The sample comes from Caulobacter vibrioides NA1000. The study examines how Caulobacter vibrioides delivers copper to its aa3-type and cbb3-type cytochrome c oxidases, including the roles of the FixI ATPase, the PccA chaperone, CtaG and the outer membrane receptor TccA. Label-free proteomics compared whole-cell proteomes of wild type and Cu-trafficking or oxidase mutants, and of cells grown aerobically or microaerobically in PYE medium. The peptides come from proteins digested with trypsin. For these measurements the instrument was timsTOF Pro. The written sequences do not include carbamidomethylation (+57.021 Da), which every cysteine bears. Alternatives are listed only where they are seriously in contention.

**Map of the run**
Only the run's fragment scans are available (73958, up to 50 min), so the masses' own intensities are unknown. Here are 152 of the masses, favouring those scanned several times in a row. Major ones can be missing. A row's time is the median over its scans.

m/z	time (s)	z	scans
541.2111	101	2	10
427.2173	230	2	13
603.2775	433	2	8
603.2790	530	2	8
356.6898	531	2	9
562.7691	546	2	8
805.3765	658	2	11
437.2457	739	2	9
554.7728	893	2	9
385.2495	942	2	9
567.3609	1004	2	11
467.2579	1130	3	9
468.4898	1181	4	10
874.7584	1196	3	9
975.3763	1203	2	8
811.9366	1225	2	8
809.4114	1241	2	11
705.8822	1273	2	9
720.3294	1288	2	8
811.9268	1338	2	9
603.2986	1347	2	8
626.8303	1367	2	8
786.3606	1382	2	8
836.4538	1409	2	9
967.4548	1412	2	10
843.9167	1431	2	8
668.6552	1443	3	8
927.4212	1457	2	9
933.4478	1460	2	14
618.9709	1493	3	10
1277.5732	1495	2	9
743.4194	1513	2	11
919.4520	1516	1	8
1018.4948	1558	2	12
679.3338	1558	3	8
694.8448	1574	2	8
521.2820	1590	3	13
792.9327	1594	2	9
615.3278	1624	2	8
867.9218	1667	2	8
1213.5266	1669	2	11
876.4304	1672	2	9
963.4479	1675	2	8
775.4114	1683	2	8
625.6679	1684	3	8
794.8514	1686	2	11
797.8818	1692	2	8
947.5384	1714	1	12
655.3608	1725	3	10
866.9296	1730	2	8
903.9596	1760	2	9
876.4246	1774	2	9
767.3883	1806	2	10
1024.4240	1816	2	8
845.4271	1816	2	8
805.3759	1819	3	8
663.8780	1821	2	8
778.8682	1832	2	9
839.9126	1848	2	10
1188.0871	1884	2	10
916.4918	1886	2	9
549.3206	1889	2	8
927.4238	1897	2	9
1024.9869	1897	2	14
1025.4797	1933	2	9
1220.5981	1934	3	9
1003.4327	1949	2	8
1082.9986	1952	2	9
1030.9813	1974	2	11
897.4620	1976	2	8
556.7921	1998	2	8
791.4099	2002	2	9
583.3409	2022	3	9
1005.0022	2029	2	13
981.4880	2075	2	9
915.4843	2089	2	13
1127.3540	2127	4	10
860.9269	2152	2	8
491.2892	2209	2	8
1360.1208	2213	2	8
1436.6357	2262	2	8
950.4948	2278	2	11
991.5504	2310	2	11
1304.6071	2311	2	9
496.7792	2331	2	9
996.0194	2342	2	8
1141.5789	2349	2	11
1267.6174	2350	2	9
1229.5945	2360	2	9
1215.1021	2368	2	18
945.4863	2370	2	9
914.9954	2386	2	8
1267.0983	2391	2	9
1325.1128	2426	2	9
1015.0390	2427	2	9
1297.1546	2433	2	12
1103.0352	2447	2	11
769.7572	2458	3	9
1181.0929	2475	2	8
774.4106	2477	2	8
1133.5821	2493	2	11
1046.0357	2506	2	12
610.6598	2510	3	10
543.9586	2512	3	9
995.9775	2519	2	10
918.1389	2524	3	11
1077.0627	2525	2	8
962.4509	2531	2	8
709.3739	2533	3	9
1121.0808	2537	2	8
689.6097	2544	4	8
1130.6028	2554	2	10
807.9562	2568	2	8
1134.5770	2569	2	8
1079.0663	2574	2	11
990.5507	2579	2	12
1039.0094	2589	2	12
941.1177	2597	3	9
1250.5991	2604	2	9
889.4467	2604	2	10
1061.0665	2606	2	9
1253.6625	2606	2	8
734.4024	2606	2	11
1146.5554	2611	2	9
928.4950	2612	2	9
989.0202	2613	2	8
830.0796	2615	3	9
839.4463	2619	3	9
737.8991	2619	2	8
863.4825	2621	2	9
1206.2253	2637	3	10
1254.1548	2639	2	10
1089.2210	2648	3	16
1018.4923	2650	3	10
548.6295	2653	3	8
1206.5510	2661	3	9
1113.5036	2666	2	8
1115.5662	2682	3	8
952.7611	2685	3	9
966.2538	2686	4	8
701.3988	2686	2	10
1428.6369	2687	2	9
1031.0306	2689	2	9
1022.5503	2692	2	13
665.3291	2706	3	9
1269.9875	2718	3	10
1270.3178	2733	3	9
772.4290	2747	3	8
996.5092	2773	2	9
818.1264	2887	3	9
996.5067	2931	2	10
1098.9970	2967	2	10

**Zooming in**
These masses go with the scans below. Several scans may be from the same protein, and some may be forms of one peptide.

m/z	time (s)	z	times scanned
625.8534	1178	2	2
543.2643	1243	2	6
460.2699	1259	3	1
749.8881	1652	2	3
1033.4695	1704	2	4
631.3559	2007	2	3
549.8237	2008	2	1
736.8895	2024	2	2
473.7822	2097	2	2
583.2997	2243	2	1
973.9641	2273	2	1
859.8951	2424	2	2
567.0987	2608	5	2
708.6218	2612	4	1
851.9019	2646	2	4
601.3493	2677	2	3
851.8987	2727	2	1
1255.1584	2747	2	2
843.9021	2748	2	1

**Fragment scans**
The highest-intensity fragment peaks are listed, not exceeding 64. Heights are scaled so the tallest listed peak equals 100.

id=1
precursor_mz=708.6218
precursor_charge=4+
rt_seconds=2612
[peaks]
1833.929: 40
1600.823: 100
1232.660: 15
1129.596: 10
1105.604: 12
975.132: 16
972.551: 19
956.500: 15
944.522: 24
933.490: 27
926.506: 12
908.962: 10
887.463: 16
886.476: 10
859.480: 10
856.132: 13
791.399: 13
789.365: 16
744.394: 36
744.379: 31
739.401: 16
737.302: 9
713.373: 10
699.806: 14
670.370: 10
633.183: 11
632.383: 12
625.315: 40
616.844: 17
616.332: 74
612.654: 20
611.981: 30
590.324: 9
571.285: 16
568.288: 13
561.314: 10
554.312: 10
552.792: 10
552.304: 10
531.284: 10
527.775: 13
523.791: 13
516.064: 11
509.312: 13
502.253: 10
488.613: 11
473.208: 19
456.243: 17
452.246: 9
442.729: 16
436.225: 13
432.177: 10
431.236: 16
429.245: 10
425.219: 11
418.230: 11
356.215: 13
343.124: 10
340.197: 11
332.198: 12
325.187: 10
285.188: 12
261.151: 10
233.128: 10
Explained peaks: 431.236 -> y5, 568.288 -> y6, 625.315 -> y7, 1600.823 -> y15, 933.490 -> b9, 523.791 -> b10++, 552.304 -> b11++, 616.332 -> b12++, 1833.929 -> b17, 611.981 -> b17+++, 908.962 -> b17-NH3++, 456.243 -> int(VNEI)
Rank 1: HEGRPVLGSIGQPYVNEIFIGHAGGAR - fairly confident, 90%
Source protein: Histidinol-phosphatase (CCNA_02335, A0A0H3CA67)

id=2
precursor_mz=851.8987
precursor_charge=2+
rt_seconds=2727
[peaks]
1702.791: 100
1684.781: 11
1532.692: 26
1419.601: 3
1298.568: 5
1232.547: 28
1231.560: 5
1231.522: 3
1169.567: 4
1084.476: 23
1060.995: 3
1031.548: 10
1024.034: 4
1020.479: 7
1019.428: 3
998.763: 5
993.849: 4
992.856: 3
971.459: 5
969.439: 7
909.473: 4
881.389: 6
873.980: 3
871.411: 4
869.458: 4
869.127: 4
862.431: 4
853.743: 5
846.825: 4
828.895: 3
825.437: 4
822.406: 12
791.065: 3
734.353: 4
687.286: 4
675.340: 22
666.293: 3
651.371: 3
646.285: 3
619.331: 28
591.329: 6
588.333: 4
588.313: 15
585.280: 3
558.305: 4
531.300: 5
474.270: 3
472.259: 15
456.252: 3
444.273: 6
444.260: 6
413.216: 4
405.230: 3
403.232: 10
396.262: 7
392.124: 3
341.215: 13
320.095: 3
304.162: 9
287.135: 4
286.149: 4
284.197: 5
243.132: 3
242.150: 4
Explained peaks: 304.162 -> y2, 403.232 -> y3, 474.270 -> y4, 588.313 -> y6, 675.340 -> y7, 822.406 -> y8, 969.439 -> y9, 1084.476 -> y10, 1231.560 -> y11, 1419.601 -> y13, 1532.692 -> y14, 284.197 -> b3, 341.215 -> b4, 472.259 -> b5, 619.331 -> b6, 734.353 -> b7, 881.389 -> b8, 286.149 -> y2-H2O, 287.135 -> y2-NH3, 456.252 -> y4-H2O, 1020.479 -> y10-CH4SO, 591.329 -> a6, 1702.791 -> p
Rank 1: GLLGMFDM(ox)FSGGAVER - confident, 99%
Source protein: Protein translocase subunit SecY (secY, A0A0H3C710)

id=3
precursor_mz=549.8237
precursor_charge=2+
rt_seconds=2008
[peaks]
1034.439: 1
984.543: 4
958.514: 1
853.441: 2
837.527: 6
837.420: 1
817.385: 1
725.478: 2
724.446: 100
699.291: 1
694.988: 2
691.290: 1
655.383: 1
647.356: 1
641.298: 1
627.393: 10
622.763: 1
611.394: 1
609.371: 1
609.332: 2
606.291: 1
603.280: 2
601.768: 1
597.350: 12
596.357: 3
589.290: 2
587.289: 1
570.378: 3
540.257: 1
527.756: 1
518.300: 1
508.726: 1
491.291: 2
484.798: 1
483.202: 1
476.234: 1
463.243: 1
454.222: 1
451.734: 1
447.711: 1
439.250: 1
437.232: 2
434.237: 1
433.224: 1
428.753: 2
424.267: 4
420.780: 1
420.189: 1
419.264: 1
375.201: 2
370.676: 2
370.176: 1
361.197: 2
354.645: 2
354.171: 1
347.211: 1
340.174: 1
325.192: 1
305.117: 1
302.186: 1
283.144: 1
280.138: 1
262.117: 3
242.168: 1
Explained peaks: 570.378 -> y5, 627.393 -> y6, 724.446 -> y7, 837.527 -> y8, 419.264 -> y8++, 262.117 -> b3, 375.201 -> b4, 439.250 -> b9-H2O++, 424.267 -> int(PGIR)
Rank 1: GGFLPGIRPGK - tentative, 45%
Source protein: Protein translocase subunit SecY (secY, A0A0H3C710), if the peptide is right

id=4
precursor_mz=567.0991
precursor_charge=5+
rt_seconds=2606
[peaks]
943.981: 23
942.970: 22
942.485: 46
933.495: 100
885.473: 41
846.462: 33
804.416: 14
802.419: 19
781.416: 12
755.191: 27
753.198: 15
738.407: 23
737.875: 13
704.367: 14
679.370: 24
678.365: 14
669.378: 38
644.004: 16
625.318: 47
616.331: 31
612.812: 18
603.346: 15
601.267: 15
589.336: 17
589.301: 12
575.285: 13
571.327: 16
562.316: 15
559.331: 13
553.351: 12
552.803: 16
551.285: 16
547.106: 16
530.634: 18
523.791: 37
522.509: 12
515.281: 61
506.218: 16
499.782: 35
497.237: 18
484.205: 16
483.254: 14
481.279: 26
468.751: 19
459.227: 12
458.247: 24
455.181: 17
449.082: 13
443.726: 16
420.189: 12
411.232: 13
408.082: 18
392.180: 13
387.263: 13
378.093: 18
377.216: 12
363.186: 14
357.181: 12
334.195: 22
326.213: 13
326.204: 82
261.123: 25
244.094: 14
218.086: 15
The same neutral mass as scan 1, at another charge and at about the same time. The peaks in common include that scan's b9, b10++, b12++ and y7.
Explained peaks: 625.318 -> y7, 738.407 -> y8, 885.473 -> y9, 499.782 -> y10++, 846.462 -> b8, 933.495 -> b9, 523.791 -> b10++, 616.331 -> b12++, 612.812 -> y12-NH3++, 458.247 -> b9-H2O++, 515.281 -> b10-NH3++, 737.875 -> b14-NH3++, 357.181 -> int(NEI)
Rank 1: HEGRPVLGSIGQPYVNEIFIGHAGGAR - fairly confident, 90%
Source protein: Histidinol-phosphatase (CCNA_02335, A0A0H3CA67)

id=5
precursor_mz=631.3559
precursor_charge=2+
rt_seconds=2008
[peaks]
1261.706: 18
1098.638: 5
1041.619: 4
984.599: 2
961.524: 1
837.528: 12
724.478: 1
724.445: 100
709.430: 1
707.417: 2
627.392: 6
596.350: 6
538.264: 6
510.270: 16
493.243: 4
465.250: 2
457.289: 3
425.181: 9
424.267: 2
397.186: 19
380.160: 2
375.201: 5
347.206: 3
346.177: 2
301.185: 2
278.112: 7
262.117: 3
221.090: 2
Explained peaks: 301.185 -> y3, 457.289 -> y4, 627.392 -> y6, 724.445 -> y7, 837.528 -> y8, 984.599 -> y9, 1041.619 -> y10, 1098.638 -> y11, 221.090 -> b2, 278.112 -> b3, 425.181 -> b4, 538.264 -> b5, 961.524 -> b9, 707.417 -> y7-NH3, 397.186 -> a4, 510.270 -> a5, 1261.706 -> p, 262.117 -> int(GGF), 375.201 -> int(GGFL), 424.267 -> int(PGIR)
Rank 1: YGGFLPGIRPGK - confident, 99%
Source protein: Protein translocase subunit SecY (secY, A0A0H3C710)

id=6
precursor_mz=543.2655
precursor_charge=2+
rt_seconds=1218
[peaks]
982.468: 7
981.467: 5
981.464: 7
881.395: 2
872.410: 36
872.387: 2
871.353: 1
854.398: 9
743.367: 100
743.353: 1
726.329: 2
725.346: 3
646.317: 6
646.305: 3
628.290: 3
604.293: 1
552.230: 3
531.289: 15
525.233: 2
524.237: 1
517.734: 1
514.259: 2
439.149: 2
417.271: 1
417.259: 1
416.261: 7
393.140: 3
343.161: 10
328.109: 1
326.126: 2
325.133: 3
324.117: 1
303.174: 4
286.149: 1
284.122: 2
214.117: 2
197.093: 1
Explained peaks: 303.174 -> y2, 416.261 -> y3, 531.289 -> y4, 646.317 -> y5, 743.367 -> y6, 872.410 -> y7, 214.117 -> b2, 343.161 -> b3, 286.149 -> y2-NH3, 514.259 -> y4-NH3, 854.398 -> y7-H2O, 197.093 -> b2-NH3
Rank 1: NVEPDDLQR - confident, 99%
Source protein: ATP-dependent Clp protease ATP-binding subunit ClpX (clpX, B8GX14)

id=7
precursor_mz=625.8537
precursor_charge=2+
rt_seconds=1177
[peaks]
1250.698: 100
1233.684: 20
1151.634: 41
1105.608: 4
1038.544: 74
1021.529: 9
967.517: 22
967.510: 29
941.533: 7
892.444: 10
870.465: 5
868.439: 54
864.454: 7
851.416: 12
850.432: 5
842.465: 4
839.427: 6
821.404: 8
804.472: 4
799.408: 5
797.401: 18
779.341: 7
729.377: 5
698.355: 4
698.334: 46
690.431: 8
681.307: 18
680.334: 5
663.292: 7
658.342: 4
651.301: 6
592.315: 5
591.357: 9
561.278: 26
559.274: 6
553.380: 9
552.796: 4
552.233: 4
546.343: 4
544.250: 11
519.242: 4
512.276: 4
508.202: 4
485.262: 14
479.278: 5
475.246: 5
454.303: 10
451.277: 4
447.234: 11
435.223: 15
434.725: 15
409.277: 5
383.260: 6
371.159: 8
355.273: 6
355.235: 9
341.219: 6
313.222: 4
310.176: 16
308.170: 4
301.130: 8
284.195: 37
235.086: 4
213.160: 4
Explained peaks: 310.176 -> y2, 447.234 -> y3, 561.278 -> y4, 698.334 -> y5, 797.401 -> y6, 868.439 -> y7, 434.725 -> y7++, 967.510 -> y8, 1038.544 -> y9, 1151.634 -> y10, 213.160 -> b2, 284.195 -> b3, 383.260 -> b4, 454.303 -> b5, 553.380 -> b6, 690.431 -> b7, 804.472 -> b8, 941.533 -> b9, 552.796 -> b10++, 544.250 -> y4-NH3, 681.307 -> y5-NH3, 851.416 -> y7-NH3, 1021.529 -> y9-NH3, 355.273 -> a4, 1250.698 -> p, 301.130 -> int(HY), 308.170 -> int(AVH), 341.219 -> int(AVAV), 355.235 -> int(LAVA), 552.233 -> int(HNHY), 435.223 -> y7++ iso1
Rank 1: VLAVAVHNHYK - confident, 99%
Source protein: ATP-dependent Clp protease ATP-binding subunit ClpX (clpX, B8GX14)

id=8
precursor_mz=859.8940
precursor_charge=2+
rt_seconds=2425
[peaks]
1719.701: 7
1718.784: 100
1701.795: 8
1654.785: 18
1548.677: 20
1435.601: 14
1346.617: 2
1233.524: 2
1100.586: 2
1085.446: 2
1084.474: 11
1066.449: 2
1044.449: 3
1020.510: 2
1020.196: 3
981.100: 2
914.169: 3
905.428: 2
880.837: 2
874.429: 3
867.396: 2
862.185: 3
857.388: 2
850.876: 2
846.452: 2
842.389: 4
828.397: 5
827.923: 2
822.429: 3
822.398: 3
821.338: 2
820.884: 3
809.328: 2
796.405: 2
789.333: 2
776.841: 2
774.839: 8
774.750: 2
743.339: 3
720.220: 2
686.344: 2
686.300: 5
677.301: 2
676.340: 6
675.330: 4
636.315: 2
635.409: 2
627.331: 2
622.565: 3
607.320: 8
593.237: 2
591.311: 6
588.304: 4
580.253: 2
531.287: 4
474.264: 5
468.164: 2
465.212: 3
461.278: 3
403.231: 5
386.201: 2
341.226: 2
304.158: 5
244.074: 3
Compared with scan 2, this peptide measures about 15.99 Da heavier. The peaks in common include scan 2's y2, y3, y4, y6, y7, y8 and y10. Moved by the same mass: that scan's y13 to 1435.601, y14 to 1548.677.
Explained peaks: 304.158 -> y2, 403.231 -> y3, 474.264 -> y4, 531.287 -> y5, 588.304 -> y6, 675.330 -> y7, 822.398 -> y8, 1084.474 -> y10, 1435.601 -> y13, 1548.677 -> y14, 774.839 -> y14++, 1044.449 -> b9, 386.201 -> y3-NH3, 1066.449 -> y10-H2O, 686.344 -> b7-CH4SO, 850.876 -> p-H2O++, 1718.784 -> p, 465.212 -> int(LGM(ox)F)
Rank 1: GLLGM(ox)FDM(ox)FSGGAVER - confident, 99%
Source protein: Protein translocase subunit SecY (secY, A0A0H3C710)

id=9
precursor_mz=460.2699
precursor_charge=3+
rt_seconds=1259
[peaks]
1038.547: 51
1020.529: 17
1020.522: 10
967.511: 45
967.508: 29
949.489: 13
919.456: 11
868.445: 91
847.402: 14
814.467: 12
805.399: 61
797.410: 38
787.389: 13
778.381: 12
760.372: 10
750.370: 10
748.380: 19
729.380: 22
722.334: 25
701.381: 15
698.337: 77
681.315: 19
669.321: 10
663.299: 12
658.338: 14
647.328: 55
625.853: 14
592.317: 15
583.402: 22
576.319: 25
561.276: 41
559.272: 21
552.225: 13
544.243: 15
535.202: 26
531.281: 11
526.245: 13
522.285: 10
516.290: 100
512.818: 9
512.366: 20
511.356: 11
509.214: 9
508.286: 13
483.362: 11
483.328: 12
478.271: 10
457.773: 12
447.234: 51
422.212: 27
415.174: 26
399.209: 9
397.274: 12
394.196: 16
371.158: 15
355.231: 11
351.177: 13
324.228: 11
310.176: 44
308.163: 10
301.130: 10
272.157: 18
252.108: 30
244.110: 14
Relative to scan 7, this peptide measures about 128.10 Da heavier. Recurring here: that scan's y2, y3, y4, y5, y6, y7, y8 and y9. Shifted by that mass: scan 7's b4 to 511.356 (b5 here).
Explained peaks: 310.176 -> y2, 447.234 -> y3, 561.276 -> y4, 698.337 -> y5, 797.410 -> y6, 399.209 -> y6++, 868.445 -> y7, 967.511 -> y8, 1038.547 -> y9, 576.319 -> y10++, 625.853 -> y11++, 511.356 -> b5, 681.315 -> y5-NH3, 324.228 -> b3-NH3, 483.362 -> a5, 351.177 -> int(VHN), 355.231 -> int(LAVA), 415.174 -> int(NHY), 422.212 -> int(AVHN)
Rank 1: KVLAVAVHNHYK - confident, 99%
Source protein: ATP-dependent Clp protease ATP-binding subunit ClpX (clpX, B8GX14)
Apparently also in the isolation window: IGTMGVNAR/2 at m/z 459.74, with 516.290 -> y5, 647.328 -> y6, 748.380 -> y7, 805.399 -> y8

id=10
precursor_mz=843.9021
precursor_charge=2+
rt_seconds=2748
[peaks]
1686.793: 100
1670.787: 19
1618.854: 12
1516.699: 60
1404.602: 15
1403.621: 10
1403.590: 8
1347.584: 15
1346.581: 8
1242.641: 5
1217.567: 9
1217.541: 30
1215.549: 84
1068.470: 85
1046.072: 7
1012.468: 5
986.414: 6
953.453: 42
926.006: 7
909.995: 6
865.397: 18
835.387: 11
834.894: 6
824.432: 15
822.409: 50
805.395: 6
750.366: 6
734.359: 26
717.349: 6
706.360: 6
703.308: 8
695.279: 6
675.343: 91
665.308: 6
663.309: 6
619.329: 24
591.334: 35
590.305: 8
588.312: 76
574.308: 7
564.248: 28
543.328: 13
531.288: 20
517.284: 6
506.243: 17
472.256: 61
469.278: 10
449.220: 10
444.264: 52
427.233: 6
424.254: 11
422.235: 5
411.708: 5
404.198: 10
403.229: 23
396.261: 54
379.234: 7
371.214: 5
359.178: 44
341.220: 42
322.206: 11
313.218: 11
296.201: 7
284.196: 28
Relative to scan 2, this peptide measures about 15.99 Da lighter. Shared peaks include that scan's b4, b5, b6, b7, y3, y6, y7 and y8. Moved by the same mass: that scan's b8 to 865.397, y9 to 953.453, y10 to 1068.470, y11 to 1215.549, y13 to 1403.621.
Explained peaks: 403.229 -> y3, 531.288 -> y5, 588.312 -> y6, 675.343 -> y7, 822.409 -> y8, 411.708 -> y8++, 953.453 -> y9, 1068.470 -> y10, 1215.549 -> y11, 1346.581 -> y12, 1403.621 -> y13, 1516.699 -> y14, 284.196 -> b3, 341.220 -> b4, 472.256 -> b5, 619.329 -> b6, 734.359 -> b7, 865.397 -> b8, 1012.468 -> b9, 805.395 -> y8-NH3, 444.264 -> a5, 591.334 -> a6, 706.360 -> a7, 834.894 -> p-H2O++, 835.387 -> p-NH3++, 1686.793 -> p, 449.220 -> int(LGMF)
Rank 1: GLLGMFDMFSGGAVER - confident, 99%
Source protein: Protein translocase subunit SecY (secY, A0A0H3C710)

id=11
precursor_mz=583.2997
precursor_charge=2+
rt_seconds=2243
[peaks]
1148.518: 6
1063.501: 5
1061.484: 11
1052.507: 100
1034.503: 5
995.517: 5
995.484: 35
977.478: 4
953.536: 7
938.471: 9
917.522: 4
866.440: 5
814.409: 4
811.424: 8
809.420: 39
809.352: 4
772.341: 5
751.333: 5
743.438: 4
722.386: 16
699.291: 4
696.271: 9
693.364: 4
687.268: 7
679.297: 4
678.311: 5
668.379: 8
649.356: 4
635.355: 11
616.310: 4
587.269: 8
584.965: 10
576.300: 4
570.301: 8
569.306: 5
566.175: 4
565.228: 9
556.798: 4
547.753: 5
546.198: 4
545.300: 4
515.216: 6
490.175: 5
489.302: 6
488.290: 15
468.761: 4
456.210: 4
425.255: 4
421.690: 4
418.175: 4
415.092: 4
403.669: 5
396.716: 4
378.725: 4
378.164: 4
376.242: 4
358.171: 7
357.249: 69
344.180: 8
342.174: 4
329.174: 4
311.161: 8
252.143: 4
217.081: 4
Explained peaks: 357.249 -> y3, 488.290 -> y4, 635.355 -> y5, 722.386 -> y6, 809.420 -> y7, 938.471 -> y8, 995.484 -> y9, 1052.507 -> y10, 678.311 -> b7, 809.352 -> b8, 977.478 -> y9-H2O, 1034.503 -> y10-H2O, 217.081 -> int(ES)
Rank 1: IGGESSFMPLK - confident, 99%
Source protein: Protein translocase subunit SecY (secY, A0A0H3C710)

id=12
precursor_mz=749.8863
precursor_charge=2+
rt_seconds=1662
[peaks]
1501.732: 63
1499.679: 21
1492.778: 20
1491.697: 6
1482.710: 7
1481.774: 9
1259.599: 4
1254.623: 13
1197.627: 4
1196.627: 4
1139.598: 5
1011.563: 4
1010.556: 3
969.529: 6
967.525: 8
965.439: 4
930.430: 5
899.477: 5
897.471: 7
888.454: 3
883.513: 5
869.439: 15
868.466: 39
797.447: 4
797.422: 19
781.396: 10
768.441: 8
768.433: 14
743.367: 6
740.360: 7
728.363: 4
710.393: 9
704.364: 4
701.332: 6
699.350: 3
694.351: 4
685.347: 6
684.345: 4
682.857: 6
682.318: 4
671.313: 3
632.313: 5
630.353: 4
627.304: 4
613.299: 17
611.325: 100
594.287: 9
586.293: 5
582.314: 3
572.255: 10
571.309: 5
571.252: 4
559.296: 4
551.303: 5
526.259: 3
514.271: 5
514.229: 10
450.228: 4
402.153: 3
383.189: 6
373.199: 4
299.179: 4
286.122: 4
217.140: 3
Explained peaks: 514.271 -> y5, 611.325 -> y6, 710.393 -> y7, 797.422 -> y8, 868.466 -> y9, 967.525 -> y10, 1254.623 -> y13, 888.454 -> b9, 514.229 -> b5-H2O, 613.299 -> b6-H2O, 684.345 -> b7-H2O, 217.140 -> a2
Rank 1: IMEGTVASVPPQGGR - confident, 99%
Source protein: ATP-dependent Clp protease ATP-binding subunit ClpX (clpX, B8GX14)

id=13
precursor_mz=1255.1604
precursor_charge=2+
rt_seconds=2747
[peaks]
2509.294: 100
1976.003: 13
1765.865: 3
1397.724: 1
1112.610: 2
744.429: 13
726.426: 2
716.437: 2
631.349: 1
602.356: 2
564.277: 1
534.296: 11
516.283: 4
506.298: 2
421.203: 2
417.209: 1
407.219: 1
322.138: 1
Explained peaks: 1397.724 -> y13, 1765.865 -> y17, 1976.003 -> y19, 534.296 -> b5, 631.349 -> b6, 744.429 -> b7, 1112.610 -> b11, 417.209 -> b4-H2O, 516.283 -> b5-H2O, 726.426 -> b7-H2O, 506.298 -> a5, 716.437 -> a7
Rank 1: LGTYVPIPGVDPTAFASLFSQNSK - tentative, 60%
Source protein: Protein translocase subunit SecY (secY, A0A0H3C710), if the peptide is right

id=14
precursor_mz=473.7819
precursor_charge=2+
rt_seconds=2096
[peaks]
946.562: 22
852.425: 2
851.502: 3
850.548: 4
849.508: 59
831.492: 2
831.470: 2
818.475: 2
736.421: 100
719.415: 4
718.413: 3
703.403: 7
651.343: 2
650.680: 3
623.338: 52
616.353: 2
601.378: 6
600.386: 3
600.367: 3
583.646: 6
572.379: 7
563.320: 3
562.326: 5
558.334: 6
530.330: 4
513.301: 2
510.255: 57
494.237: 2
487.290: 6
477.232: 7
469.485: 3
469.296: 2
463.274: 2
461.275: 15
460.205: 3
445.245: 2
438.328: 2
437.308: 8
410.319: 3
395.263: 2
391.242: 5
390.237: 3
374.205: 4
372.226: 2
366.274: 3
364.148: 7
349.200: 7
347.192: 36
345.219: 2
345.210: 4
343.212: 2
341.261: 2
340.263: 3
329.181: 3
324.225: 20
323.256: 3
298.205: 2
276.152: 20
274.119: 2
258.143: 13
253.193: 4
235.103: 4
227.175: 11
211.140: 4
Explained peaks: 276.152 -> y2, 347.192 -> y3, 510.255 -> y4, 623.338 -> y5, 736.421 -> y6, 849.508 -> y7, 211.140 -> b2, 324.225 -> b3, 437.308 -> b4, 600.367 -> b5, 258.143 -> y2-H2O, 329.181 -> y3-H2O, 718.413 -> y6-H2O, 831.492 -> y7-H2O, 572.379 -> a5, 946.562 -> p, 227.175 -> int(LL), 364.148 -> int(YAE), 390.237 -> int(LIY), 461.275 -> int(LIYA), 477.232 -> int(IYAE)
Rank 1: PLLIYAEK - confident, 99%
Source protein: ATP-dependent Clp protease ATP-binding subunit ClpX (clpX, B8GX14)

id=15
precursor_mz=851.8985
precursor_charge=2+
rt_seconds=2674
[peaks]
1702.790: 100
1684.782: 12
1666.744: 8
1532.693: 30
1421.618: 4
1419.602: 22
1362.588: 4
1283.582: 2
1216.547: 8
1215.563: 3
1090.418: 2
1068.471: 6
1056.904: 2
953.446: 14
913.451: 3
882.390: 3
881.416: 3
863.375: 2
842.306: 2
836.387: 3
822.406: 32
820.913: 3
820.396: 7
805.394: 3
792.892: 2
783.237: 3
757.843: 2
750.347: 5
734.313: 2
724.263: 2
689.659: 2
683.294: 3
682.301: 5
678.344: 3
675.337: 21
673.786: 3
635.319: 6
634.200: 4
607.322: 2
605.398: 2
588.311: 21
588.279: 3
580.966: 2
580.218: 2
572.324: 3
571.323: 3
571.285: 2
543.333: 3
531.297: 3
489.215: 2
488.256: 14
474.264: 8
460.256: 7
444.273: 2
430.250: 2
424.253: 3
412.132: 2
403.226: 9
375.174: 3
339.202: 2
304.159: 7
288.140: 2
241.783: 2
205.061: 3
Same precursor as scan 2. A modification may sit on another residue here, which would move the fragments between the two sites. The peaks in common include that scan's y2, y3, y4, y6, y7, y8, y13 and y14.
Explained peaks: 304.159 -> y2, 403.226 -> y3, 474.264 -> y4, 531.297 -> y5, 588.311 -> y6, 675.337 -> y7, 822.406 -> y8, 953.446 -> y9, 1068.471 -> y10, 1215.563 -> y11, 1362.588 -> y12, 1419.602 -> y13, 1532.693 -> y14, 488.256 -> b5, 635.319 -> b6, 750.347 -> b7, 571.285 -> y6-NH3, 805.394 -> y8-NH3, 757.843 -> y14-H2O++, 424.253 -> b5-CH4SO, 571.323 -> b6-CH4SO, 863.375 -> b8-H2O, 460.256 -> a5, 607.322 -> a6, 1702.790 -> p, 205.061 -> int(GM(ox))
Rank 1: GLLGM(ox)FDMFSGGAVER - confident, 99%
Source protein: Protein translocase subunit SecY (secY, A0A0H3C710)

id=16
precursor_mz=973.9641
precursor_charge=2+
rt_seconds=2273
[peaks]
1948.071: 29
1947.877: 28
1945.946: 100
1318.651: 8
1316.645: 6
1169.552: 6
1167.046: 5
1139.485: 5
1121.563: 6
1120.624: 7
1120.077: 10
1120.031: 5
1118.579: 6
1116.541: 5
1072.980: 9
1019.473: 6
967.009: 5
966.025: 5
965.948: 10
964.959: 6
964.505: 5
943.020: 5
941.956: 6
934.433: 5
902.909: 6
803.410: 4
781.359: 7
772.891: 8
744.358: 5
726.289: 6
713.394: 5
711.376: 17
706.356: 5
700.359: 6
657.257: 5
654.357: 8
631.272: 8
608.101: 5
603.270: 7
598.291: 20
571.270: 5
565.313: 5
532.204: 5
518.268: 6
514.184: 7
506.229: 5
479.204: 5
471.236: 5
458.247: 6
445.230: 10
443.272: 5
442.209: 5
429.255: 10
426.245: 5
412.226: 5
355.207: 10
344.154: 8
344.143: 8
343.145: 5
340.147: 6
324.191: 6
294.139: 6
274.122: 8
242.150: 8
Explained peaks: 355.207 -> y3, 412.226 -> y4, 598.291 -> y6, 711.376 -> y7, 1316.645 -> y12, 532.204 -> b4, 631.272 -> b5, 744.358 -> b6, 964.959 -> p-H2O++
Rank 1: EICEVLDDYVIGQ(deam)GHAK - fairly confident, 95%
Source protein: ATP-dependent Clp protease ATP-binding subunit ClpX (clpX, B8GX14)

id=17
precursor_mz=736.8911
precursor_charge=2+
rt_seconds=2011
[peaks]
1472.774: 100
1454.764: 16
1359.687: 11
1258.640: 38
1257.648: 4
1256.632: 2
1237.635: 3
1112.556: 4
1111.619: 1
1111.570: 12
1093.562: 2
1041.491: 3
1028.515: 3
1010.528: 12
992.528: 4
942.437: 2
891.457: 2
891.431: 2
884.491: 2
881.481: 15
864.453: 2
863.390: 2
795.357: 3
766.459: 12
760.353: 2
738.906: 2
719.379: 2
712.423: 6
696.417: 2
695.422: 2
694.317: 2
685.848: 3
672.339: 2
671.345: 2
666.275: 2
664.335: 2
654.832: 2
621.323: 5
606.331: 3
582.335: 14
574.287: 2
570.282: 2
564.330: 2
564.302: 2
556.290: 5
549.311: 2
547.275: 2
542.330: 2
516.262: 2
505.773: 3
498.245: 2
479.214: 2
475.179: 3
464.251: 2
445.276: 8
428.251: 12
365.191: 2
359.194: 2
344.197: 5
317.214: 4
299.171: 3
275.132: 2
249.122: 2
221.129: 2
Explained peaks: 317.214 -> y3, 445.276 -> y4, 582.335 -> y5, 695.422 -> y6, 766.459 -> y7, 881.481 -> y8, 1010.528 -> y9, 505.773 -> y9++, 1111.570 -> y10, 556.290 -> y10++, 1258.640 -> y11, 1359.687 -> y12, 891.457 -> b8, 1028.515 -> b9, 428.251 -> y4-NH3, 864.453 -> y8-NH3, 992.528 -> y9-H2O, 1093.562 -> y10-H2O, 671.345 -> y12-H2O++, 344.197 -> b3-H2O, 574.287 -> b5-H2O, 760.353 -> b7-H2O, 1237.635 -> b11-H2O, 654.832 -> b12-H2O++, 1472.774 -> p, 221.129 -> int(TF-CO), 249.122 -> int(TF), 299.171 -> int(QVA), 365.191 -> int(HQV), 479.214 -> int(TFTE)
Rank 1: LTFTEDALHQVAK - confident, 99%
Source protein: ATP-dependent Clp protease ATP-binding subunit ClpX (clpX, B8GX14)

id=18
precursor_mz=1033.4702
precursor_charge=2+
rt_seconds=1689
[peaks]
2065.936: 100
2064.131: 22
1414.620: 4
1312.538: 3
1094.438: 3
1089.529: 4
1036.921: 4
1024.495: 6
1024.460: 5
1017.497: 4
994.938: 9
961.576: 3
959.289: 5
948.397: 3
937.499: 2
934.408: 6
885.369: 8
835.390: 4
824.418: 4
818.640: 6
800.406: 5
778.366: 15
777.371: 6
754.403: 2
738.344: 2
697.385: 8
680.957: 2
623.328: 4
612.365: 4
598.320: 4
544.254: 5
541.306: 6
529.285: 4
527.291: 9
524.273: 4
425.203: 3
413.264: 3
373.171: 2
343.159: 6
Explained peaks: none made
Rank 1: unidentified

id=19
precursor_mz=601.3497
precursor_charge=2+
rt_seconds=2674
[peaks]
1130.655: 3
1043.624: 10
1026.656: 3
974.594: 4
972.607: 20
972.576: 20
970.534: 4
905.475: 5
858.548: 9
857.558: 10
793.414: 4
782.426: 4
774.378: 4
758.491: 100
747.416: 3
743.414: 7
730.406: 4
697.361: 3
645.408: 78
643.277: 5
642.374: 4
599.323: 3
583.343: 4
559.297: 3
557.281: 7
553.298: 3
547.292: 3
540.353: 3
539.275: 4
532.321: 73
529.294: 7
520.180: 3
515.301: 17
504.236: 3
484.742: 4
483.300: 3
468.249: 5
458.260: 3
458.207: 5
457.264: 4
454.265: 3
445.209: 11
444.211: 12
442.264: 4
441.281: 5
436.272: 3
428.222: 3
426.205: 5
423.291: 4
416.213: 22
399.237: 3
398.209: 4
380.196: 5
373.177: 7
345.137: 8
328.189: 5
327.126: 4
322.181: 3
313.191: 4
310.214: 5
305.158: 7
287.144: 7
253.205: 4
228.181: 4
Explained peaks: 532.321 -> y4, 645.408 -> y5, 758.491 -> y6, 857.558 -> y7, 1043.624 -> y9, 1130.655 -> y10, 345.137 -> b4, 444.211 -> b5, 305.158 -> y2-NH3, 515.301 -> y4-NH3, 327.126 -> b4-H2O, 416.213 -> a5, 328.189 -> int(DVI)
Rank 1: ASADVILPLFR - confident, 99%
Source protein: Histidinol-phosphatase (CCNA_02335, A0A0H3CA67)

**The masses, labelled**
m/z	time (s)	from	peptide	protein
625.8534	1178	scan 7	VLAVAVHNHYK	clpX
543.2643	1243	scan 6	NVEPDDLQR	clpX
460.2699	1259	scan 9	KVLAVAVHNHYK	clpX
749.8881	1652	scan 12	IMEGTVASVPPQGGR	clpX
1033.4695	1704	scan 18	unassigned	-
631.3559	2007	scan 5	YGGFLPGIRPGK	secY
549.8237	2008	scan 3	GGFLPGIRPGK (only a guess)	secY, if the peptide is right
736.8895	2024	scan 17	LTFTEDALHQVAK	clpX
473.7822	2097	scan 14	PLLIYAEK	clpX
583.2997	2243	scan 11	IGGESSFMPLK	secY
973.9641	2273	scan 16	EICEVLDDYVIGQ(deam)GHAK	clpX
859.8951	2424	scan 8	GLLGM(ox)FDM(ox)FSGGAVER	secY
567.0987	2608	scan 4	HEGRPVLGSIGQPYVNEIFIGHAGGAR	Histidinol-phosphatase (A0A0H3CA67)
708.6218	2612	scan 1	HEGRPVLGSIGQPYVNEIFIGHAGGAR	Histidinol-phosphatase (A0A0H3CA67)
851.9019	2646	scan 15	GLLGM(ox)FDMFSGGAVER	secY
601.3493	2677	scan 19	ASADVILPLFR	Histidinol-phosphatase (A0A0H3CA67)
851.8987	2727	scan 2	GLLGMFDM(ox)FSGGAVER	secY
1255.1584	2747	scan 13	LGTYVPIPGVDPTAFASLFSQNSK (uncertain)	secY, if the peptide is right
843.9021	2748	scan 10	GLLGMFDMFSGGAVER	secY

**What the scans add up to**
- Scans 1, 4 and 19: 2 peptides of Histidinol-phosphatase (CCNA_02335, A0A0H3CA67). These scans cover residues 21-31 and 122-148 of its 278 residues.
- Scans 2, 5, 8, 10, 11 and 15: 3 peptides of Protein translocase subunit SecY (secY, A0A0H3C710). These scans cover residues 63-78, 261-271 and 355-366 of its 451 residues. Scans 3 and 13 may belong here too.
- Scans 6, 7, 9, 12, 14, 16 and 17: 7 peptides of ATP-dependent Clp protease ATP-binding subunit ClpX (clpX, B8GX14). These scans cover residues 68-96, 213-227, 286-294, 345-357 and 406-413 of its 420 residues.